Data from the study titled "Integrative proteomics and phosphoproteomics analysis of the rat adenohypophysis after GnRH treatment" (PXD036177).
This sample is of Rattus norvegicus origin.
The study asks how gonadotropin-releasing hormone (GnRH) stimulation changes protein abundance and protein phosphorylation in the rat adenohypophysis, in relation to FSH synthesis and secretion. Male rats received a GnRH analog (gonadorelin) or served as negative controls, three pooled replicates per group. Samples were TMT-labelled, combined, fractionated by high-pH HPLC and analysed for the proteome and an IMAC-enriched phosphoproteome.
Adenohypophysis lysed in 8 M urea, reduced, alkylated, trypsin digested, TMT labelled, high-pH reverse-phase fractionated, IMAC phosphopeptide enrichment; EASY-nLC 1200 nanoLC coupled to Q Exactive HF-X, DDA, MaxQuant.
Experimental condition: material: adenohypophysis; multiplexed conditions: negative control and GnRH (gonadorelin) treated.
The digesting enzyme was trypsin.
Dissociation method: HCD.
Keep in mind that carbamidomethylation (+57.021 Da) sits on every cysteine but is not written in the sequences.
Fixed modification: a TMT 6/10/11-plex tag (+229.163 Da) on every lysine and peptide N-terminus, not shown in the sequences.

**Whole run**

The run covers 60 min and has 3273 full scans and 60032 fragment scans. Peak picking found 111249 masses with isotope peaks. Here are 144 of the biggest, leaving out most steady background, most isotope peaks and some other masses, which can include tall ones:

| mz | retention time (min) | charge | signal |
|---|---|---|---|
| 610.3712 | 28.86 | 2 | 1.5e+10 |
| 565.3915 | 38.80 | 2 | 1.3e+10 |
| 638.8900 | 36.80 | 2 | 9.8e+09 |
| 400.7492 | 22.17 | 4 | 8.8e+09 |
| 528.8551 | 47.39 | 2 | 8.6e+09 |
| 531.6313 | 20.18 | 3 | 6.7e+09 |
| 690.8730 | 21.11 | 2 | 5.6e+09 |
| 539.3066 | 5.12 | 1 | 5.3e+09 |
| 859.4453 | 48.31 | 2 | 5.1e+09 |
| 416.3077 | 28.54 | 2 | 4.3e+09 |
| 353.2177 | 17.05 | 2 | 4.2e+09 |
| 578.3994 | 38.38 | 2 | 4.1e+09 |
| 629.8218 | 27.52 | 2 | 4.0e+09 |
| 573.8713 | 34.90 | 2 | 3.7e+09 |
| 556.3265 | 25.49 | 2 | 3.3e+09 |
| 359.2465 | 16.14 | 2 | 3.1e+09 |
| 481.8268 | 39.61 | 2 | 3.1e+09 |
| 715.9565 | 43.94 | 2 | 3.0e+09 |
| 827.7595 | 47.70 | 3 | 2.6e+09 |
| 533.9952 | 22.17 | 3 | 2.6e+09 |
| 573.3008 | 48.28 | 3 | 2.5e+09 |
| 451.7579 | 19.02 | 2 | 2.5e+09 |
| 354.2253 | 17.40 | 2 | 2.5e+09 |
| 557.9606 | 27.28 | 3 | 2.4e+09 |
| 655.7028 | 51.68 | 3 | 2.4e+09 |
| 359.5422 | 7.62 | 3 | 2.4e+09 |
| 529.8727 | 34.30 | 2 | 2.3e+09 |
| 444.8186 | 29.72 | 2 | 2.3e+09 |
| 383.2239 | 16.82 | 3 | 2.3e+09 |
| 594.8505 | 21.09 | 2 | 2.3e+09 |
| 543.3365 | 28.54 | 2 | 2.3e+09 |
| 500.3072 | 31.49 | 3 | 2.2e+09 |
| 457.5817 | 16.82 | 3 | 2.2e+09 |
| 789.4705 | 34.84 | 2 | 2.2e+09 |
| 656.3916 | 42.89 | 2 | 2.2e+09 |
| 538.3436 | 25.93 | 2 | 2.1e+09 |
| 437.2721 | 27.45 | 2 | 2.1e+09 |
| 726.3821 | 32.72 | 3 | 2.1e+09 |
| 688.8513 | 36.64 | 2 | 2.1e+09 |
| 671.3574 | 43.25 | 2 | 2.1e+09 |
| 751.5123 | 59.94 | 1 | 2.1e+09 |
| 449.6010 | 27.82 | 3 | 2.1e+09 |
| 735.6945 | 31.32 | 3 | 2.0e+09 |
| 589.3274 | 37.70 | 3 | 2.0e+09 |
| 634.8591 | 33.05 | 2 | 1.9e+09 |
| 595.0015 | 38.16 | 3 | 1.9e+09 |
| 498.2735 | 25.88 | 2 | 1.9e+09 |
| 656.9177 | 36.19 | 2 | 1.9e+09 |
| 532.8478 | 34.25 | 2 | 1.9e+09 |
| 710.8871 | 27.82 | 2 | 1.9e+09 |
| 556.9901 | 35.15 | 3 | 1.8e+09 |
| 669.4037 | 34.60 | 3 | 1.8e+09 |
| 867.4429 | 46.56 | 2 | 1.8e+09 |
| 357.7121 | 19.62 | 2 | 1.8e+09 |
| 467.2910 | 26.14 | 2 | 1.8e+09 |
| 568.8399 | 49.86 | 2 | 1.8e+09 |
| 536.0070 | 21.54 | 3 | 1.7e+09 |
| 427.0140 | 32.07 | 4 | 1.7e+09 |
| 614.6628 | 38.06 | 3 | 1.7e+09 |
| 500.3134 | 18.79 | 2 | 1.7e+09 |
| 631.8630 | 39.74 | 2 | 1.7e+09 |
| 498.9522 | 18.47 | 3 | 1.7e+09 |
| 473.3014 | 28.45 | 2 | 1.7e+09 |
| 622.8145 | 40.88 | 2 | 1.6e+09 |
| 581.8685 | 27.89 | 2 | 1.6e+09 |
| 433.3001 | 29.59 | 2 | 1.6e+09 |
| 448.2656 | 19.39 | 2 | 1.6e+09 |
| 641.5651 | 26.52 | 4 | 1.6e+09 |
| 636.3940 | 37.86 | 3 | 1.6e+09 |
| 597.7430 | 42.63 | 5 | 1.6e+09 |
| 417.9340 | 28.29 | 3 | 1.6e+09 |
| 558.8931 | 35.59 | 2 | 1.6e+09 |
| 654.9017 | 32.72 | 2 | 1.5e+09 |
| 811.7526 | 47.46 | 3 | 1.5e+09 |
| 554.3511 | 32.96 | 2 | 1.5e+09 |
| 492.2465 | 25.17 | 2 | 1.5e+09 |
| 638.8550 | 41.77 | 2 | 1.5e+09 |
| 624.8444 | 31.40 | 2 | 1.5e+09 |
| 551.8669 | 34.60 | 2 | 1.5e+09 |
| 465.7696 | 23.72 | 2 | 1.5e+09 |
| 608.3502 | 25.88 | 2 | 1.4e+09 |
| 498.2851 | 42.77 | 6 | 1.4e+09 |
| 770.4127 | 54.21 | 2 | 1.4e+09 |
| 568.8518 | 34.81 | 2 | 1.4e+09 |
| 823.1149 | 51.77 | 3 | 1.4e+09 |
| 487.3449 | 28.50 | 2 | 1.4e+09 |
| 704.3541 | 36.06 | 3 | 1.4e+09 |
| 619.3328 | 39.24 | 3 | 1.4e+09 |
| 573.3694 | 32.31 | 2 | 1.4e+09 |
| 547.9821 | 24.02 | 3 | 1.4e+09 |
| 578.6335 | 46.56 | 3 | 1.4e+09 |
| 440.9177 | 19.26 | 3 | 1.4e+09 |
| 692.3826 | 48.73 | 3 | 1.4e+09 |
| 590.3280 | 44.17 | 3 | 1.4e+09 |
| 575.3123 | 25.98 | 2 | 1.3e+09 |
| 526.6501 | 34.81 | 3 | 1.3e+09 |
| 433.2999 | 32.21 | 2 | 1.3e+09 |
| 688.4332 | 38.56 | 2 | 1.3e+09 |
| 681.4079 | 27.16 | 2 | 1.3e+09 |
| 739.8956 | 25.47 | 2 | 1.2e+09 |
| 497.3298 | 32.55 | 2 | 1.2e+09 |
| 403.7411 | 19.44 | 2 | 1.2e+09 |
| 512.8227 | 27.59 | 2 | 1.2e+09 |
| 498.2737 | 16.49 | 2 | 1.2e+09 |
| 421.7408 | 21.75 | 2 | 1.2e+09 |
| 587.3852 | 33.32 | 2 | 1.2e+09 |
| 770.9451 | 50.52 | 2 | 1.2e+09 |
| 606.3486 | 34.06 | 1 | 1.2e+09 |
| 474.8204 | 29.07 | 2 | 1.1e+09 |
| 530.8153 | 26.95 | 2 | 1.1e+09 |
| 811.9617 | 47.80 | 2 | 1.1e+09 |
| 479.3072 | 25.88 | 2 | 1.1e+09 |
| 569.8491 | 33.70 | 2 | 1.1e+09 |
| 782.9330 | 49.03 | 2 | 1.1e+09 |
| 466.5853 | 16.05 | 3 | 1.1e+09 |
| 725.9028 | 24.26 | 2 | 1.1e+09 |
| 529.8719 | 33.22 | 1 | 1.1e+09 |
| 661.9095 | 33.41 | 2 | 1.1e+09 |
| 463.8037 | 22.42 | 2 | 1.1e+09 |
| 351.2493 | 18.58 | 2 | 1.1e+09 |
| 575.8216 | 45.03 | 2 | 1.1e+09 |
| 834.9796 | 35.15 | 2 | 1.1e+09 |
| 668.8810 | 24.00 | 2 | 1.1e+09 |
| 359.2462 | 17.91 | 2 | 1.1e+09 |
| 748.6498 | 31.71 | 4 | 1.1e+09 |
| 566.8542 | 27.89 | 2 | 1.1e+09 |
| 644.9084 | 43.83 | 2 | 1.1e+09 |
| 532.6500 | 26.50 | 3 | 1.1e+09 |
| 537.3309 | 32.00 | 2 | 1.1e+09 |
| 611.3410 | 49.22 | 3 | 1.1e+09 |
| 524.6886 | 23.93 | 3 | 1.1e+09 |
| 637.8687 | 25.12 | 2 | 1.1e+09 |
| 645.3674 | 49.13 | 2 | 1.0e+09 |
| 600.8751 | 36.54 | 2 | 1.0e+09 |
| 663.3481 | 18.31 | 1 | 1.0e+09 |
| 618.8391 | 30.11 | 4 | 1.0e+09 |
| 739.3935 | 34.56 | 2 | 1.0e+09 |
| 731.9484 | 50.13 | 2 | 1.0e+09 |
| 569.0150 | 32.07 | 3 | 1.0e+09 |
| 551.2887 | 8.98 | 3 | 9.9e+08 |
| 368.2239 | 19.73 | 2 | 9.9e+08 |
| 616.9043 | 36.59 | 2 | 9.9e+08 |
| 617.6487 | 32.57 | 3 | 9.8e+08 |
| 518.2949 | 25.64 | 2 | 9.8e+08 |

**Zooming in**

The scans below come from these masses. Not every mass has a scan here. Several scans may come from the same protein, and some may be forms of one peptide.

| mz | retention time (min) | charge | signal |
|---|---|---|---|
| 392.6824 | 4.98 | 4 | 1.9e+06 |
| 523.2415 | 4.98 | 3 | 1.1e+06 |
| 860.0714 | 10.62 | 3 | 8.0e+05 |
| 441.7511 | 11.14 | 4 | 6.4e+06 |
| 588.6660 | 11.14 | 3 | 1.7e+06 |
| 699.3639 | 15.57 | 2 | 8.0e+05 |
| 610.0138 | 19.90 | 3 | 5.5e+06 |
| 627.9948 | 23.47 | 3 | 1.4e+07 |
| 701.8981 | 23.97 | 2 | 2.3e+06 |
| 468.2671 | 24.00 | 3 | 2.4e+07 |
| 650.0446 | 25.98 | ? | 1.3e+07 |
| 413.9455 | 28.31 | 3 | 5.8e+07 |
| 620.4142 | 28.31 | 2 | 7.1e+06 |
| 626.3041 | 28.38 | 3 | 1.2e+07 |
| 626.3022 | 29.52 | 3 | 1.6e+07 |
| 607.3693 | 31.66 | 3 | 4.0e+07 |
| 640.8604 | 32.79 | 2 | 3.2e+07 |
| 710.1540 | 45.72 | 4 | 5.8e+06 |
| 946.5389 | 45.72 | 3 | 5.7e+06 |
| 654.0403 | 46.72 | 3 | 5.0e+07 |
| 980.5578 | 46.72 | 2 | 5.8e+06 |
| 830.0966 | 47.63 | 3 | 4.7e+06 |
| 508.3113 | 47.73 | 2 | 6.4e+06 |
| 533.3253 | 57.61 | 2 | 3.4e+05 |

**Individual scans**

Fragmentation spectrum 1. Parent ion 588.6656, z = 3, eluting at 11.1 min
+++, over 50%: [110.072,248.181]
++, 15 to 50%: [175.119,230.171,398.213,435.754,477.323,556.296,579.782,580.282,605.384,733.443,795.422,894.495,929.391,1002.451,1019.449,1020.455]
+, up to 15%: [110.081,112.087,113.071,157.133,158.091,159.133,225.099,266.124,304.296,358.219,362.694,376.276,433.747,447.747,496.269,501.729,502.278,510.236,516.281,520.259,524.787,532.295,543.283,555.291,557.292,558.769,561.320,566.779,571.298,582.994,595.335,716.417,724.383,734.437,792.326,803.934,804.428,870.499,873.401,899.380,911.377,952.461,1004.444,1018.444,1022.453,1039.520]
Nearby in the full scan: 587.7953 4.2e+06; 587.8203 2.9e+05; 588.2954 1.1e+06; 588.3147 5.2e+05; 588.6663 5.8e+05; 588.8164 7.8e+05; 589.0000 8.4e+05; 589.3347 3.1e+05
Marked peaks: 376.276 (y1) | 477.323 (y2) | 605.384 (y3) | 733.443 (y4) | 870.499 (y5) | 435.754 (y5^2) | 496.269 (b2) | 595.335 (b3) | 724.383 (b4) | 362.694 (b4^2) | 795.422 (b5) | 398.213 (b5^2) | 894.495 (b6) | 447.747 (b6^2) | 516.281 (b7^2) | 716.417 (y4-NH3) | 358.219 (y4-H2O^2) | 571.298 (b8-H2O^2) | 582.994 (parent-NH3^3) | 110.072 (imm. H) | 230.171 (tag ion)
Match: EHVEAVHQQTK
Posterior probability: 99%

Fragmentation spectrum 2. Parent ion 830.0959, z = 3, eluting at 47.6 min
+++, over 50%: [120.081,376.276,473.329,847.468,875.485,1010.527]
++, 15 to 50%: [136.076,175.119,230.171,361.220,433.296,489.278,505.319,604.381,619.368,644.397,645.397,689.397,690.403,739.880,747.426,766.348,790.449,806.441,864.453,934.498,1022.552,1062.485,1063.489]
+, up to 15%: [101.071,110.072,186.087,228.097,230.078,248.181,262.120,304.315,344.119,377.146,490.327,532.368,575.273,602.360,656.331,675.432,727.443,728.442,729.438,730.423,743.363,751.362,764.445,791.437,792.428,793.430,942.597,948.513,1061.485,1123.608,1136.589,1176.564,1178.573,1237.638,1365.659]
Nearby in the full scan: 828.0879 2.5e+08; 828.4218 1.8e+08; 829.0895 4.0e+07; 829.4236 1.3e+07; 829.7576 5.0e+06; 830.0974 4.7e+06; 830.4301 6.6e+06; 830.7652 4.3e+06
Marked peaks: 175.119 (y1) | 361.220 (y3) | 489.278 (y4) | 602.360 (y5) | 689.397 (y6) | 790.449 (y7) | 847.468 (y8) | 1010.527 (y9) | 1123.608 (y10) | 1237.638 (y11) | 490.327 (b2) | 619.368 (b3) | 690.403 (b4) | 747.426 (b5) | 875.485 (b6) | 1022.552 (b7) | 1136.589 (b8) | 1365.659 (b10) | 186.087 (internal GQ) | 230.078 (internal ND) | 262.120 (internal FN) | 344.119 (internal NDN) | 377.146 (internal FND) | 101.071 (imm. Q) | 120.081 (imm. F) | 136.076 (imm. Y) | 230.171 (tag ion)
Match: FIEAGQFNDNLYGTSIQSVR
Posterior probability: 99%

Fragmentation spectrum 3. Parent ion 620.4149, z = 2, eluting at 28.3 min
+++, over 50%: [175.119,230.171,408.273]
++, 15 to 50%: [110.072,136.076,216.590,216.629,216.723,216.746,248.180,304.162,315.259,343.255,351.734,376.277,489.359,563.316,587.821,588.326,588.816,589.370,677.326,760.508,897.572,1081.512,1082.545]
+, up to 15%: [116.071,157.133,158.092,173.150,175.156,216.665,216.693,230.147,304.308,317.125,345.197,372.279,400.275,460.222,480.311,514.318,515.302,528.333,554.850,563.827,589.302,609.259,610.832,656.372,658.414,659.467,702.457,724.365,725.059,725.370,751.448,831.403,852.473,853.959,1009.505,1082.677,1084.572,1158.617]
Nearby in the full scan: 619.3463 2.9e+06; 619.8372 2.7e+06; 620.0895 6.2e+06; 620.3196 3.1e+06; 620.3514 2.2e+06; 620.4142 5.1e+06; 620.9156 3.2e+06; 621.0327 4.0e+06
Marked peaks: 376.277 (y1) | 489.359 (y2) | 659.467 (y4) | 760.508 (y5) | 897.572 (y6) | 343.255 (b1) | 480.311 (b2) | 315.259 (a1) | 110.072 (imm. H) | 230.171 (tag ion)
Match: IHTGLLK
Posterior probability: 90%

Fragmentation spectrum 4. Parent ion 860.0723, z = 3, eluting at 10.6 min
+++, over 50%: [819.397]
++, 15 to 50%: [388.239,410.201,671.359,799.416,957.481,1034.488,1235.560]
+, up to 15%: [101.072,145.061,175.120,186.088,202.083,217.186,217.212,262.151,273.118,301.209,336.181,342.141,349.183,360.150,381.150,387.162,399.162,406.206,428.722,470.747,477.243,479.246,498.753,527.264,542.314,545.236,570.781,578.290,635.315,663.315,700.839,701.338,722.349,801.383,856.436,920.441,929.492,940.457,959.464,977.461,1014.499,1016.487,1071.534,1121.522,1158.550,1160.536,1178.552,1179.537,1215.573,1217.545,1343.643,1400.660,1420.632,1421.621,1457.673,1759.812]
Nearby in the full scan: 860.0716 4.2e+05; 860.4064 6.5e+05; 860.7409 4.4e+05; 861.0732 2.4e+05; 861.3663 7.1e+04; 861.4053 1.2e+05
Marked peaks: 175.120 (y1) | 262.151 (y2) | 349.183 (y3) | 406.206 (y4) | 477.243 (y5) | 578.290 (y6) | 635.315 (y7) | 722.349 (y8) | 819.397 (y9) | 410.201 (y9^2) | 920.441 (y10) | 977.461 (y11) | 1034.488 (y12) | 1121.522 (y13) | 1178.552 (y14) | 1235.560 (y15) | 1420.632 (y17) | 301.209 (b1) | 388.239 (b2) | 542.314 (b4) | 671.359 (b5) | 799.416 (b6) | 856.436 (b7) | 957.481 (b8) | 1014.499 (b9) | 1071.534 (b10) | 1158.550 (b11) | 1215.573 (b12) | 1343.643 (b13) | 1400.660 (b14) | 1457.673 (b15) | 1759.812 (b19) | 801.383 (y9-H2O) | 959.464 (y11-H2O) | 1016.487 (y12-H2O) | 1160.536 (y14-H2O) | 1217.545 (y15-H2O) | 940.457 (b8-NH3) | 929.492 (a8) | 145.061 (internal GS) | 186.088 (internal QG) | 202.083 (internal GGS) | 273.118 (internal SGQ) | 101.072 (imm. Q)
Match: ASPGEQGTGGSGQGGSGGTPSGTAGSSR
Posterior probability: 99%

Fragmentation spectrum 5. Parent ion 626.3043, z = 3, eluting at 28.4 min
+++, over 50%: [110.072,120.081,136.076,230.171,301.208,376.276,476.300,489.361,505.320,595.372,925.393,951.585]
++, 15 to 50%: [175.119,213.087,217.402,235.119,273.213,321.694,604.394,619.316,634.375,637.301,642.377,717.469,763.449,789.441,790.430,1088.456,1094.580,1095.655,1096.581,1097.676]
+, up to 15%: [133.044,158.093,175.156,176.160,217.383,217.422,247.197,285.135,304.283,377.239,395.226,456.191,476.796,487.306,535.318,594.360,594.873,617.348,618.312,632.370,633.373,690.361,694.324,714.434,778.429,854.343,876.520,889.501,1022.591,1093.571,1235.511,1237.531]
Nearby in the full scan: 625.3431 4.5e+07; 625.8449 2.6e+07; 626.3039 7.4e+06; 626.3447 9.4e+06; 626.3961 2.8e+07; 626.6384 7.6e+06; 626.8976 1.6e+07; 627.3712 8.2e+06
Marked peaks: 376.276 (y1) | 505.320 (y2) | 642.377 (y3) | 321.694 (y3^2) | 789.441 (y4) | 395.226 (y4^2) | 637.301 (b3) | 694.324 (b4) | 854.343 (b5) | 925.393 (b6) | 1088.456 (b7) | 1235.511 (b8) | 487.306 (y2-H2O) | 110.072 (imm. H) | 120.081 (imm. F) | 133.044 (imm. C(cam)) | 136.076 (imm. Y) | 230.171 (tag ion)
Match: YEN(deam)GCAYFHEK
Posterior probability: 95%

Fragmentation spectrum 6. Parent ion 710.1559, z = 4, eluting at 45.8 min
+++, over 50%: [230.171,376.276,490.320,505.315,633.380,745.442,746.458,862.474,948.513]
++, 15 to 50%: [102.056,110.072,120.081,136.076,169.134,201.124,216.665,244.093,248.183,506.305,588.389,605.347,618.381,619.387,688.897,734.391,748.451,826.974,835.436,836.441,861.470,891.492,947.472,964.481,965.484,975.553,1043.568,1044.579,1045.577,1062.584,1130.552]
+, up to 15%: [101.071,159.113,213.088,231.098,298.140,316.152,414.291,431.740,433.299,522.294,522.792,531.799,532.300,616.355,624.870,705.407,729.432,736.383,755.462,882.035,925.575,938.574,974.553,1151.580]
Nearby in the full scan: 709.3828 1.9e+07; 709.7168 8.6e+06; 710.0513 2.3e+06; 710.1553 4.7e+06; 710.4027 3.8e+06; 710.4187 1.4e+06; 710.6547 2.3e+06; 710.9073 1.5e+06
Marked peaks: 376.276 (y1) | 505.315 (y2) | 633.380 (y3) | 746.458 (y4) | 624.870 (b9^2) | 688.897 (b10^2) | 745.442 (b11^2) | 826.974 (b12^2) | 891.492 (b13^2) | 948.513 (b14^2) | 616.355 (y3-NH3) | 729.432 (y4-NH3) | 101.071 (imm. Q) | 102.056 (imm. E) | 110.072 (imm. H) | 136.076 (imm. Y) | 230.171 (tag ion)
Match: VLQSNIQHVQLYENPVLQEK
Posterior probability: 99%

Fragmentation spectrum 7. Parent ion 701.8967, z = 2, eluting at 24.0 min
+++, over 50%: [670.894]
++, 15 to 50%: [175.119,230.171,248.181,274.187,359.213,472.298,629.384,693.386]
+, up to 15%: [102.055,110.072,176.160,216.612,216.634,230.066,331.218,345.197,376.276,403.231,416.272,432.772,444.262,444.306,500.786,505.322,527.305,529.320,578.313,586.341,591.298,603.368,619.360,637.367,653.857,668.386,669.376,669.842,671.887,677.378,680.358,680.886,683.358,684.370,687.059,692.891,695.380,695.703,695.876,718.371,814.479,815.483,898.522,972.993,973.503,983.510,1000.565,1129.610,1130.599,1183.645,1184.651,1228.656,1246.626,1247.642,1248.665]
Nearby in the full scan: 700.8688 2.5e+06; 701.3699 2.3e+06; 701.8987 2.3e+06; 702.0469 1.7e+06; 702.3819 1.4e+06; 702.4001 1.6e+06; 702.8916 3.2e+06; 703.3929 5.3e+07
Marked peaks: 175.119 (y1) | 274.187 (y2) | 403.231 (y3) | 718.371 (y6) | 1000.565 (b7) | 500.786 (b7^2) | 1129.610 (b8) | 692.891 (parent-H2O^2) | 693.386 (parent-NH3^2) | 102.055 (imm. E) | 230.171 (tag ion)
Match: RELGSLDEVR
Posterior probability: 90%

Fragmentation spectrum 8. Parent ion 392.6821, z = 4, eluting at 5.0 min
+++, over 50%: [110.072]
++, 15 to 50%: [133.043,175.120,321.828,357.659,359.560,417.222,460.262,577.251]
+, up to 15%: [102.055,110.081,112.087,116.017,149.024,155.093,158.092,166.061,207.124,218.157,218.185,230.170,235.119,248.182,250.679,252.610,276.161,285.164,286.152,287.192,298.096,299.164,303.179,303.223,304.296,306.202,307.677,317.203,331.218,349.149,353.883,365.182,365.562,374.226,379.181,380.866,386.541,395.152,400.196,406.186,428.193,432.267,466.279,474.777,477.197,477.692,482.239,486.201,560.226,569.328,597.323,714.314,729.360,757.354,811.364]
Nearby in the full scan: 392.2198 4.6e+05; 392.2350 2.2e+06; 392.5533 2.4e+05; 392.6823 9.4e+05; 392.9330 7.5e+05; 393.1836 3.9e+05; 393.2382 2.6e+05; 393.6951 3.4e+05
Marked peaks: 175.120 (y1) | 303.179 (y2) | 417.222 (y3) | 577.251 (y4) | 714.314 (y5) | 357.659 (y5^2) | 811.364 (y6) | 406.186 (y6^2) | 486.201 (y7^2) | 331.218 (b1) | 460.262 (b2) | 597.323 (b3) | 299.164 (b3^2) | 757.354 (b4) | 379.181 (b4^2) | 158.092 (y1-NH3) | 286.152 (y2-NH3) | 400.196 (y3-NH3) | 560.226 (y4-NH3) | 349.149 (y5-NH3^2) | 477.692 (y7-NH3^2) | 303.223 (a1) | 432.267 (a2) | 569.328 (a3) | 729.360 (a4) | 207.124 (internal PH-CO) | 235.119 (internal PH) | 298.096 (internal HC) | 395.152 (internal HCP) | 102.055 (imm. E) | 110.072 (imm. H) | 112.087 (imm. R-NH3) | 133.043 (imm. C(cam)) | 230.170 (tag ion)
Match: TEHCPHCNQR
Posterior probability: 99%

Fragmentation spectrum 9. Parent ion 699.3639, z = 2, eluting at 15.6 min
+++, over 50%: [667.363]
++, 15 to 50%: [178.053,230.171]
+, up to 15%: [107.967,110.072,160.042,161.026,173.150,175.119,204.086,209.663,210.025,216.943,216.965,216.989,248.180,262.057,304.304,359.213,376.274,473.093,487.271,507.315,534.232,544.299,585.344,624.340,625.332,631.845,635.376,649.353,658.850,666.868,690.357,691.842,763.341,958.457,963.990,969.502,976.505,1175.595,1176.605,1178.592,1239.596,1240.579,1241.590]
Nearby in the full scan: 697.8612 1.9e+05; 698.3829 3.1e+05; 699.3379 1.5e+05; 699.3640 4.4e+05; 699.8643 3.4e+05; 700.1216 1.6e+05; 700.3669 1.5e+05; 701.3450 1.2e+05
Marked peaks: 376.274 (y1) | 507.315 (y2) | 635.376 (y3) | 359.213 (b1) | 487.271 (b2) | 763.341 (b4) | 667.363 (parent-CH4SO^2) | 690.357 (parent-H2O^2) | 230.171 (tag ion)
Match: EQM(ox)EQMK
Posterior probability: 90%

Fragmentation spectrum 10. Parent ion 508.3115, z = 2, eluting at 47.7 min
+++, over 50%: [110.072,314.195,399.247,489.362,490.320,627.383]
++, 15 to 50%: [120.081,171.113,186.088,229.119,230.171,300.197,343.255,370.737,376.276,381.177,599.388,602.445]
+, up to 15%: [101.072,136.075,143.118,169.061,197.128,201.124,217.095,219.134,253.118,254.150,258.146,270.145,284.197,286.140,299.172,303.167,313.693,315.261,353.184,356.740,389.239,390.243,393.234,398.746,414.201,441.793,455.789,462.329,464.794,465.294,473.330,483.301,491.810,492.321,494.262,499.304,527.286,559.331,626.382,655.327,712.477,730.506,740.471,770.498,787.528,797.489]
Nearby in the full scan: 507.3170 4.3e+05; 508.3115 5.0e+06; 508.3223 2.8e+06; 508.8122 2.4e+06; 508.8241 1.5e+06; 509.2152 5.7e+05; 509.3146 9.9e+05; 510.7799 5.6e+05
Marked peaks: 219.134 (y2) | 389.239 (y4) | 343.255 (b1) | 490.320 (b2) | 627.383 (b3) | 740.471 (b4) | 370.737 (b4^2) | 797.489 (b5) | 399.247 (b5^2) | 455.789 (b6^2) | 201.124 (y2-H2O) | 258.146 (y3-H2O) | 390.243 (b5-H2O^2) | 315.261 (a1) | 462.329 (a2) | 599.388 (a3) | 499.304 (parent-H2O^2) | 143.118 (internal LG-CO) | 171.113 (internal LG) | 284.197 (internal LGL) | 110.072 (imm. H) | 120.081 (imm. F) | 230.171 (tag ion)
Match: LFHLGLS
Posterior probability: 99%

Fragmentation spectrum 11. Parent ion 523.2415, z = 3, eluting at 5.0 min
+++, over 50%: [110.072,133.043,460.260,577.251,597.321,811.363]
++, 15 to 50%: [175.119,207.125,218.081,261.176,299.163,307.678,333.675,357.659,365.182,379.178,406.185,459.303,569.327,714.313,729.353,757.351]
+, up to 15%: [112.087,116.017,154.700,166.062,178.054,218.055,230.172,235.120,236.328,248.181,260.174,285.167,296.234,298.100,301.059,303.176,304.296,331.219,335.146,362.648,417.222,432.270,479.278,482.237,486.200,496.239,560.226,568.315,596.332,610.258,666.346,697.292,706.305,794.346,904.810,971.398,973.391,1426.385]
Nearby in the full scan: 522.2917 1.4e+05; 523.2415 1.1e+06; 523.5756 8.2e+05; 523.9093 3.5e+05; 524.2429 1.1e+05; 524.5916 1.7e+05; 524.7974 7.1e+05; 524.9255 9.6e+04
The same neutral mass as scan 8, in a different charge state and at about the same time. Recurring here: that scan's y2, y3, y4, y5, y5^2, y6, y6^2 and y7^2.
Marked peaks: 175.119 (y1) | 303.176 (y2) | 417.222 (y3) | 577.251 (y4) | 714.313 (y5) | 357.659 (y5^2) | 811.363 (y6) | 406.185 (y6^2) | 971.398 (y7) | 486.200 (y7^2) | 331.219 (b1) | 460.260 (b2) | 597.321 (b3) | 299.163 (b3^2) | 757.351 (b4) | 379.178 (b4^2) | 496.239 (b6^2) | 697.292 (b9^2) | 285.167 (y2-H2O) | 560.226 (y4-NH3) | 794.346 (y6-NH3) | 432.270 (a2) | 569.327 (a3) | 729.353 (a4) | 207.125 (internal PH-CO) | 235.120 (internal PH) | 298.100 (internal HC) | 110.072 (imm. H) | 112.087 (imm. R-NH3) | 133.043 (imm. C(cam)) | 230.172 (tag ion)
Match: TEHCPHCNQR
Posterior probability: 99%

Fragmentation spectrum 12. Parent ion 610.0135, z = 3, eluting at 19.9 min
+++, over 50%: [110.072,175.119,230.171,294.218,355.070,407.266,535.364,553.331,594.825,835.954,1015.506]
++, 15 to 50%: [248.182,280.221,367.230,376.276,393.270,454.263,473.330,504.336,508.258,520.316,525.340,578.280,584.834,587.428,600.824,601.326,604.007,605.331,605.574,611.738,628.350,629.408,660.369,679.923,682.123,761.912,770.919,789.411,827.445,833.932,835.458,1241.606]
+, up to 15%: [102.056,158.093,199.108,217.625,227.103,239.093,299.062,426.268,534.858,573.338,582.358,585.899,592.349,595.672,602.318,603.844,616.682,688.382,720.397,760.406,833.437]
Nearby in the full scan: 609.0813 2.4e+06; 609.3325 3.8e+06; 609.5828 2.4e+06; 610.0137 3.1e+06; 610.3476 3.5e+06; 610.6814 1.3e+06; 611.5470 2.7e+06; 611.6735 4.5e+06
Marked peaks: 175.119 (y1) | 573.338 (y5) | 660.369 (y6) | 789.411 (y7) | 1015.506 (y9) | 508.258 (y9^2) | 1241.606 (y11) | 587.428 (b1) | 294.218 (b1^2) | 407.266 (b3^2) | 520.316 (b5^2) | 584.834 (b6^2) | 628.350 (b7^2) | 720.397 (b9^2) | 770.919 (b10^2) | 158.093 (y1-NH3) | 761.912 (b10-H2O^2) | 604.007 (parent-H2O^3) | 102.056 (imm. E) | 230.171 (tag ion)
Match: KPEPEESPSTIR
Posterior probability: 99%

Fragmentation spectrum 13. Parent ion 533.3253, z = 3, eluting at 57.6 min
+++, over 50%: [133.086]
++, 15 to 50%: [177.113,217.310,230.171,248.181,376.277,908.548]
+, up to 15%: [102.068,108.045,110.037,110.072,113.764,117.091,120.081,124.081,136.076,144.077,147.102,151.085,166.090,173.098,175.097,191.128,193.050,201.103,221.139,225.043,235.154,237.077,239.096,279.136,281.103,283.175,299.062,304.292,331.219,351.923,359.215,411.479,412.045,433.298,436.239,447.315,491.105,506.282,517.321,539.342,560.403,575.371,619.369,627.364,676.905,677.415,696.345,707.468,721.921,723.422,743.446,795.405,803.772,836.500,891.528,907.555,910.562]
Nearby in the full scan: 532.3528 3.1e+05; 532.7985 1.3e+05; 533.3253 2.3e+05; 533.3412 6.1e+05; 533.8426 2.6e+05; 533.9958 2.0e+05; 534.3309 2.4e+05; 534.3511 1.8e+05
Marked peaks: -
Match: no peptide assigned

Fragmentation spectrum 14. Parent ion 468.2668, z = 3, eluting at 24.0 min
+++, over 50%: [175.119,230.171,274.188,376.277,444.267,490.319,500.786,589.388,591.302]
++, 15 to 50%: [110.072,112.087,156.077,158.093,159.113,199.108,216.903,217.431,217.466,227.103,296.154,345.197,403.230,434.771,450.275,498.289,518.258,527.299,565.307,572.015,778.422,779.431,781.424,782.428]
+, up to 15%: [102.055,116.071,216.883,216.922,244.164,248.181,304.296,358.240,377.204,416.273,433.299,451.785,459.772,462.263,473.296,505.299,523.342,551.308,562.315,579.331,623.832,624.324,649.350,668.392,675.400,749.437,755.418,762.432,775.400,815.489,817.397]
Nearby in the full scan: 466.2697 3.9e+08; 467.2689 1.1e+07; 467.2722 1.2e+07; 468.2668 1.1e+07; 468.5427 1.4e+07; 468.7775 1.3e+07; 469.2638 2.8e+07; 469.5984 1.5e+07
The same neutral mass as scan 7, in a different charge state and at about the same time. Recurring here: scan 7's b7^2, y1, y2 and y3.
Marked peaks: 175.119 (y1) | 274.188 (y2) | 403.230 (y3) | 518.258 (y4) | 775.400 (y7) | 500.786 (b7^2) | 565.307 (b8^2) | 158.093 (y1-NH3) | 498.289 (b2-NH3) | 668.392 (b4-NH3) | 462.263 (parent-H2O^3) | 102.055 (imm. E) | 112.087 (imm. R-NH3) | 230.171 (tag ion)
Match: RELGSLDEVR
Posterior probability: 99%
Likely co-fragmented peptide: DVM(ox)PEVNK, 3+, precursor 469.26. Ions: 376.277 (y1) | 444.267 (b2) | 490.319 (y2) | 589.388 (y3) | 591.302 (b3) | 815.489 (y5) | 817.397 (b5)

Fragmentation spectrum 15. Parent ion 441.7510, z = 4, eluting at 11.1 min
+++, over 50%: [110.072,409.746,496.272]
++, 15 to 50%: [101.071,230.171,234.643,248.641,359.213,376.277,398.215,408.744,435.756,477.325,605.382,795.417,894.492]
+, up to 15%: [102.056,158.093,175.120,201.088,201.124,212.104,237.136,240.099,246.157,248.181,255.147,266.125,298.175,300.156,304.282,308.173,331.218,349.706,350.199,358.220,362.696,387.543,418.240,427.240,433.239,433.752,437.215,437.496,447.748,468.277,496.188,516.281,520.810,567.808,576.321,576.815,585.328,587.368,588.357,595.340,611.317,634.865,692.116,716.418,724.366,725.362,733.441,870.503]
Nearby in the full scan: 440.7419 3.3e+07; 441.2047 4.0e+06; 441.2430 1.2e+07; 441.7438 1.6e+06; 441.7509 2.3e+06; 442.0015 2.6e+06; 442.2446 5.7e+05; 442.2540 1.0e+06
Same neutral mass as scan 1, in a different charge state and at about the same time. Recurring here: that scan's b6^2, b7^2, y1, y2, y3, y4, y5 and y5^2.
Marked peaks: 376.277 (y1) | 477.325 (y2) | 605.382 (y3) | 733.441 (y4) | 870.503 (y5) | 435.756 (y5^2) | 520.810 (y7^2) | 585.328 (y8^2) | 634.865 (y9^2) | 359.213 (b1) | 496.272 (b2) | 248.641 (b2^2) | 595.340 (b3) | 298.175 (b3^2) | 362.696 (b4^2) | 795.417 (b5) | 398.215 (b5^2) | 894.492 (b6) | 447.748 (b6^2) | 516.281 (b7^2) | 587.368 (y3-H2O) | 588.357 (y3-NH3) | 716.418 (y4-NH3) | 358.220 (y4-H2O^2) | 427.240 (y5-NH3^2) | 576.321 (y8-H2O^2) | 576.815 (y8-NH3^2) | 331.218 (a1) | 468.277 (a2) | 437.496 (parent-NH3^4) | 201.088 (internal EA) | 237.136 (internal HV) | 266.125 (internal HQ) | 300.156 (internal VEA) | 308.173 (internal AVH) | 437.215 (internal HVEA) | 101.071 (imm. Q) | 102.056 (imm. E) | 110.072 (imm. H) | 230.171 (tag ion)
Match: EHVEAVHQQTK
Posterior probability: 99%

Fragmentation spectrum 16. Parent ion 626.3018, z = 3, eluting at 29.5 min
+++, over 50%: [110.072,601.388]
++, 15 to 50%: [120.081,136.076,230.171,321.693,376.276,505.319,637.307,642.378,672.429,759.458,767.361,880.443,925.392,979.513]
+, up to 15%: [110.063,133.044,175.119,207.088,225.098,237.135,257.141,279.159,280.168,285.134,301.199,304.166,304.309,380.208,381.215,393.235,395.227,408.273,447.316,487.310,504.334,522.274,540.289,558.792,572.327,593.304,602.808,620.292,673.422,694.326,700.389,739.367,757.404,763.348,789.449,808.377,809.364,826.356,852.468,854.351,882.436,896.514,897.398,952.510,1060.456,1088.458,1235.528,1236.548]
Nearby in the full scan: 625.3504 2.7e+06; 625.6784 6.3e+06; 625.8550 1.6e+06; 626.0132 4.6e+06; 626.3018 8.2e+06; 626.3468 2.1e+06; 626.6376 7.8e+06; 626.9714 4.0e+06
Same precursor as scan 5. Recurring here: that scan's b7, b8, y1, y2, y3, y3^2, y4 and y4^2.
Marked peaks: 376.276 (y1) | 505.319 (y2) | 642.378 (y3) | 321.693 (y3^2) | 789.449 (y4) | 395.227 (y4^2) | 952.510 (y5) | 393.235 (b1) | 522.274 (b2) | 637.307 (b3) | 694.326 (b4) | 854.351 (b5) | 925.392 (b6) | 1088.458 (b7) | 1235.528 (b8) | 487.310 (y2-H2O) | 897.398 (a6) | 1060.456 (a7) | 257.141 (internal FH-CO) | 285.134 (internal FH) | 110.072 (imm. H) | 120.081 (imm. F) | 133.044 (imm. C(cam)) | 136.076 (imm. Y) | 230.171 (tag ion)
Match: YEN(deam)GCAYFHEK
Posterior probability: 99%

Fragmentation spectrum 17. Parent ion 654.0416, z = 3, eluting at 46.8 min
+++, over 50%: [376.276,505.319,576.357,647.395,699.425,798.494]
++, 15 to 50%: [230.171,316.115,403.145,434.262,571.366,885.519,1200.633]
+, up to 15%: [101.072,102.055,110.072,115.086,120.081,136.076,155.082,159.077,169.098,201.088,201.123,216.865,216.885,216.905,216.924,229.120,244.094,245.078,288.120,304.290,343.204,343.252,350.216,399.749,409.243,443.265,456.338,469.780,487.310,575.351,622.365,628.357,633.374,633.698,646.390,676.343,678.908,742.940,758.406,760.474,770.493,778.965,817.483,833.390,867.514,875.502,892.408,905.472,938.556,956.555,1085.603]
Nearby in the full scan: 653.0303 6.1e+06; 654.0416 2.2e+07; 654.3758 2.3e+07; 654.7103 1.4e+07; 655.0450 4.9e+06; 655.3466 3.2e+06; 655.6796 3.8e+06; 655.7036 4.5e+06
Marked peaks: 376.276 (y1) | 505.319 (y2) | 576.357 (y3) | 647.395 (y4) | 760.474 (y5) | 875.502 (y6) | 343.252 (b1) | 456.338 (b2) | 571.366 (b3) | 699.425 (b4) | 798.494 (b5) | 885.519 (b6) | 956.555 (b7) | 1085.603 (b8) | 1200.633 (b9) | 487.310 (y2-H2O) | 867.514 (b6-H2O) | 938.556 (b7-H2O) | 770.493 (a5) | 159.077 (internal SA) | 201.088 (internal AE) | 201.123 (internal LD-CO) | 229.120 (internal LD) | 244.094 (internal DQ) | 245.078 (internal ED) | 288.120 (internal SAE) | 316.115 (internal AED) | 403.145 (internal SAED) | 101.072 (imm. Q) | 102.055 (imm. E) | 230.171 (tag ion)
Match: LLDQVSAEDLAAEK
Posterior probability: 99%

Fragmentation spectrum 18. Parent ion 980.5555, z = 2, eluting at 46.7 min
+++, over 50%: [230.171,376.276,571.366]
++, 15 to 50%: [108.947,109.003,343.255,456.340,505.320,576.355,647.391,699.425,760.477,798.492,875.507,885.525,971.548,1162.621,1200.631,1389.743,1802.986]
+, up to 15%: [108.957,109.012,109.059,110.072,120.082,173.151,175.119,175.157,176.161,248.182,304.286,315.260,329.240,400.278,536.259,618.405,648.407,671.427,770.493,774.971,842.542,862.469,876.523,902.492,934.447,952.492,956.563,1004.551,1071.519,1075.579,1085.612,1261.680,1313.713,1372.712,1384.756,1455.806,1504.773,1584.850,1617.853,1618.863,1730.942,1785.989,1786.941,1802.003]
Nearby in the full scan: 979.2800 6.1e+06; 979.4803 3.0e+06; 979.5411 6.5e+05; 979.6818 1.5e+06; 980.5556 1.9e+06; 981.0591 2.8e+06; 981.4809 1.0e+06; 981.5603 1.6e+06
The same neutral mass as scan 17, in a different charge state and at about the same time. The peaks in common include scan 17's b8, b9, y1, y2, y3, y4, y5 and y6.
Marked peaks: 376.276 (y1) | 505.320 (y2) | 576.355 (y3) | 647.391 (y4) | 760.477 (y5) | 875.507 (y6) | 1004.551 (y7) | 1075.579 (y8) | 1162.621 (y9) | 1261.680 (y10) | 1389.743 (y11) | 1504.773 (y12) | 1617.853 (y13) | 343.255 (b1) | 456.340 (b2) | 571.366 (b3) | 699.425 (b4) | 798.492 (b5) | 885.525 (b6) | 956.563 (b7) | 1085.612 (b8) | 1200.631 (b9) | 1313.713 (b10) | 1384.756 (b11) | 1455.806 (b12) | 1584.850 (b13) | 1372.712 (y11-NH3) | 315.260 (a1) | 671.427 (a4) | 971.548 (parent-H2O^2) | 230.171 (tag ion) | 1618.863 (y13 isotope)
Match: LLDQVSAEDLAAEK
Posterior probability: 99%

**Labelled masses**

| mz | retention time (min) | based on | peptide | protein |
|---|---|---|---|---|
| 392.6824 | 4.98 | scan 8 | TEHCPHCNQR | Xaf1 |
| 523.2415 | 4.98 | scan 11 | TEHCPHCNQR | Xaf1 |
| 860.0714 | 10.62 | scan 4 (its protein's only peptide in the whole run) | ASPGEQGTGGSGQGGSGGTPSGTAGSSR | Snrk (rests on one peptide) |
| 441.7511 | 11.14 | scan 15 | EHVEAVHQQTK | Xaf1 |
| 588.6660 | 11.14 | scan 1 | EHVEAVHQQTK | Xaf1 |
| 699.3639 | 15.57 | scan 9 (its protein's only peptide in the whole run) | EQM(ox)EQMK | Fam50a (rests on one peptide) |
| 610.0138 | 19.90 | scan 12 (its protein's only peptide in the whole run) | KPEPEESPSTIR | Zcchc7 (rests on one peptide) |
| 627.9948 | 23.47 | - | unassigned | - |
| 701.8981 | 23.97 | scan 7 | RELGSLDEVR | Blvra |
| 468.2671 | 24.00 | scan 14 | RELGSLDEVR | Blvra |
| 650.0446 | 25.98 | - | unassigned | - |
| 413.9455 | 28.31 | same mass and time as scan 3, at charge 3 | IHTGLLK | Pdxdc1 |
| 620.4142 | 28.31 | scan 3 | IHTGLLK | Pdxdc1 |
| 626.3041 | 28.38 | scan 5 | YEN(deam)GCAYFHEK | Pdxdc1 |
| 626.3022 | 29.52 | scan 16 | YEN(deam)GCAYFHEK | Pdxdc1 |
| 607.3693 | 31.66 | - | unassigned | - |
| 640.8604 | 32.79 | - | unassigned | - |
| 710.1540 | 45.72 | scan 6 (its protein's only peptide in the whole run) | VLQSNIQHVQLYENPVLQEK | Ngly1 (rests on one peptide) |
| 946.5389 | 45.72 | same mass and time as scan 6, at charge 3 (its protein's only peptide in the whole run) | VLQSNIQHVQLYENPVLQEK | Ngly1 (rests on one peptide) |
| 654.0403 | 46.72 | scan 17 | LLDQVSAEDLAAEK | Blvra |
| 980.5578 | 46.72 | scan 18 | LLDQVSAEDLAAEK | Blvra |
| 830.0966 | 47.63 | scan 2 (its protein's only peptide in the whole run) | FIEAGQFNDNLYGTSIQSVR | Dlg3 (rests on one peptide) |
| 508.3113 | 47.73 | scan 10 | LFHLGLS | Sqor |
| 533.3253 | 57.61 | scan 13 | unassigned | - |

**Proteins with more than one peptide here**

- Scans 1, 8, 11 and 15: 2 peptides of XIAP associated factor 1 (Xaf1, A0A8I5ZLW0). These scans cover residues 52-62 and 94-103 of its 284 residues.
- Scans 3, 5 and 16: 2 peptides of Pyridoxal-dependent decarboxylase domain-containing protein 1 (Pdxdc1, A0A1W2Q6L1). These scans cover residues 131-141 and 581-587 of its 820 residues.
- Scans 7, 14, 17 and 18: 2 peptides of Biliverdin reductase A (Blvra, P46844). These scans cover residues 45-54 and 261-274 of its 295 residues.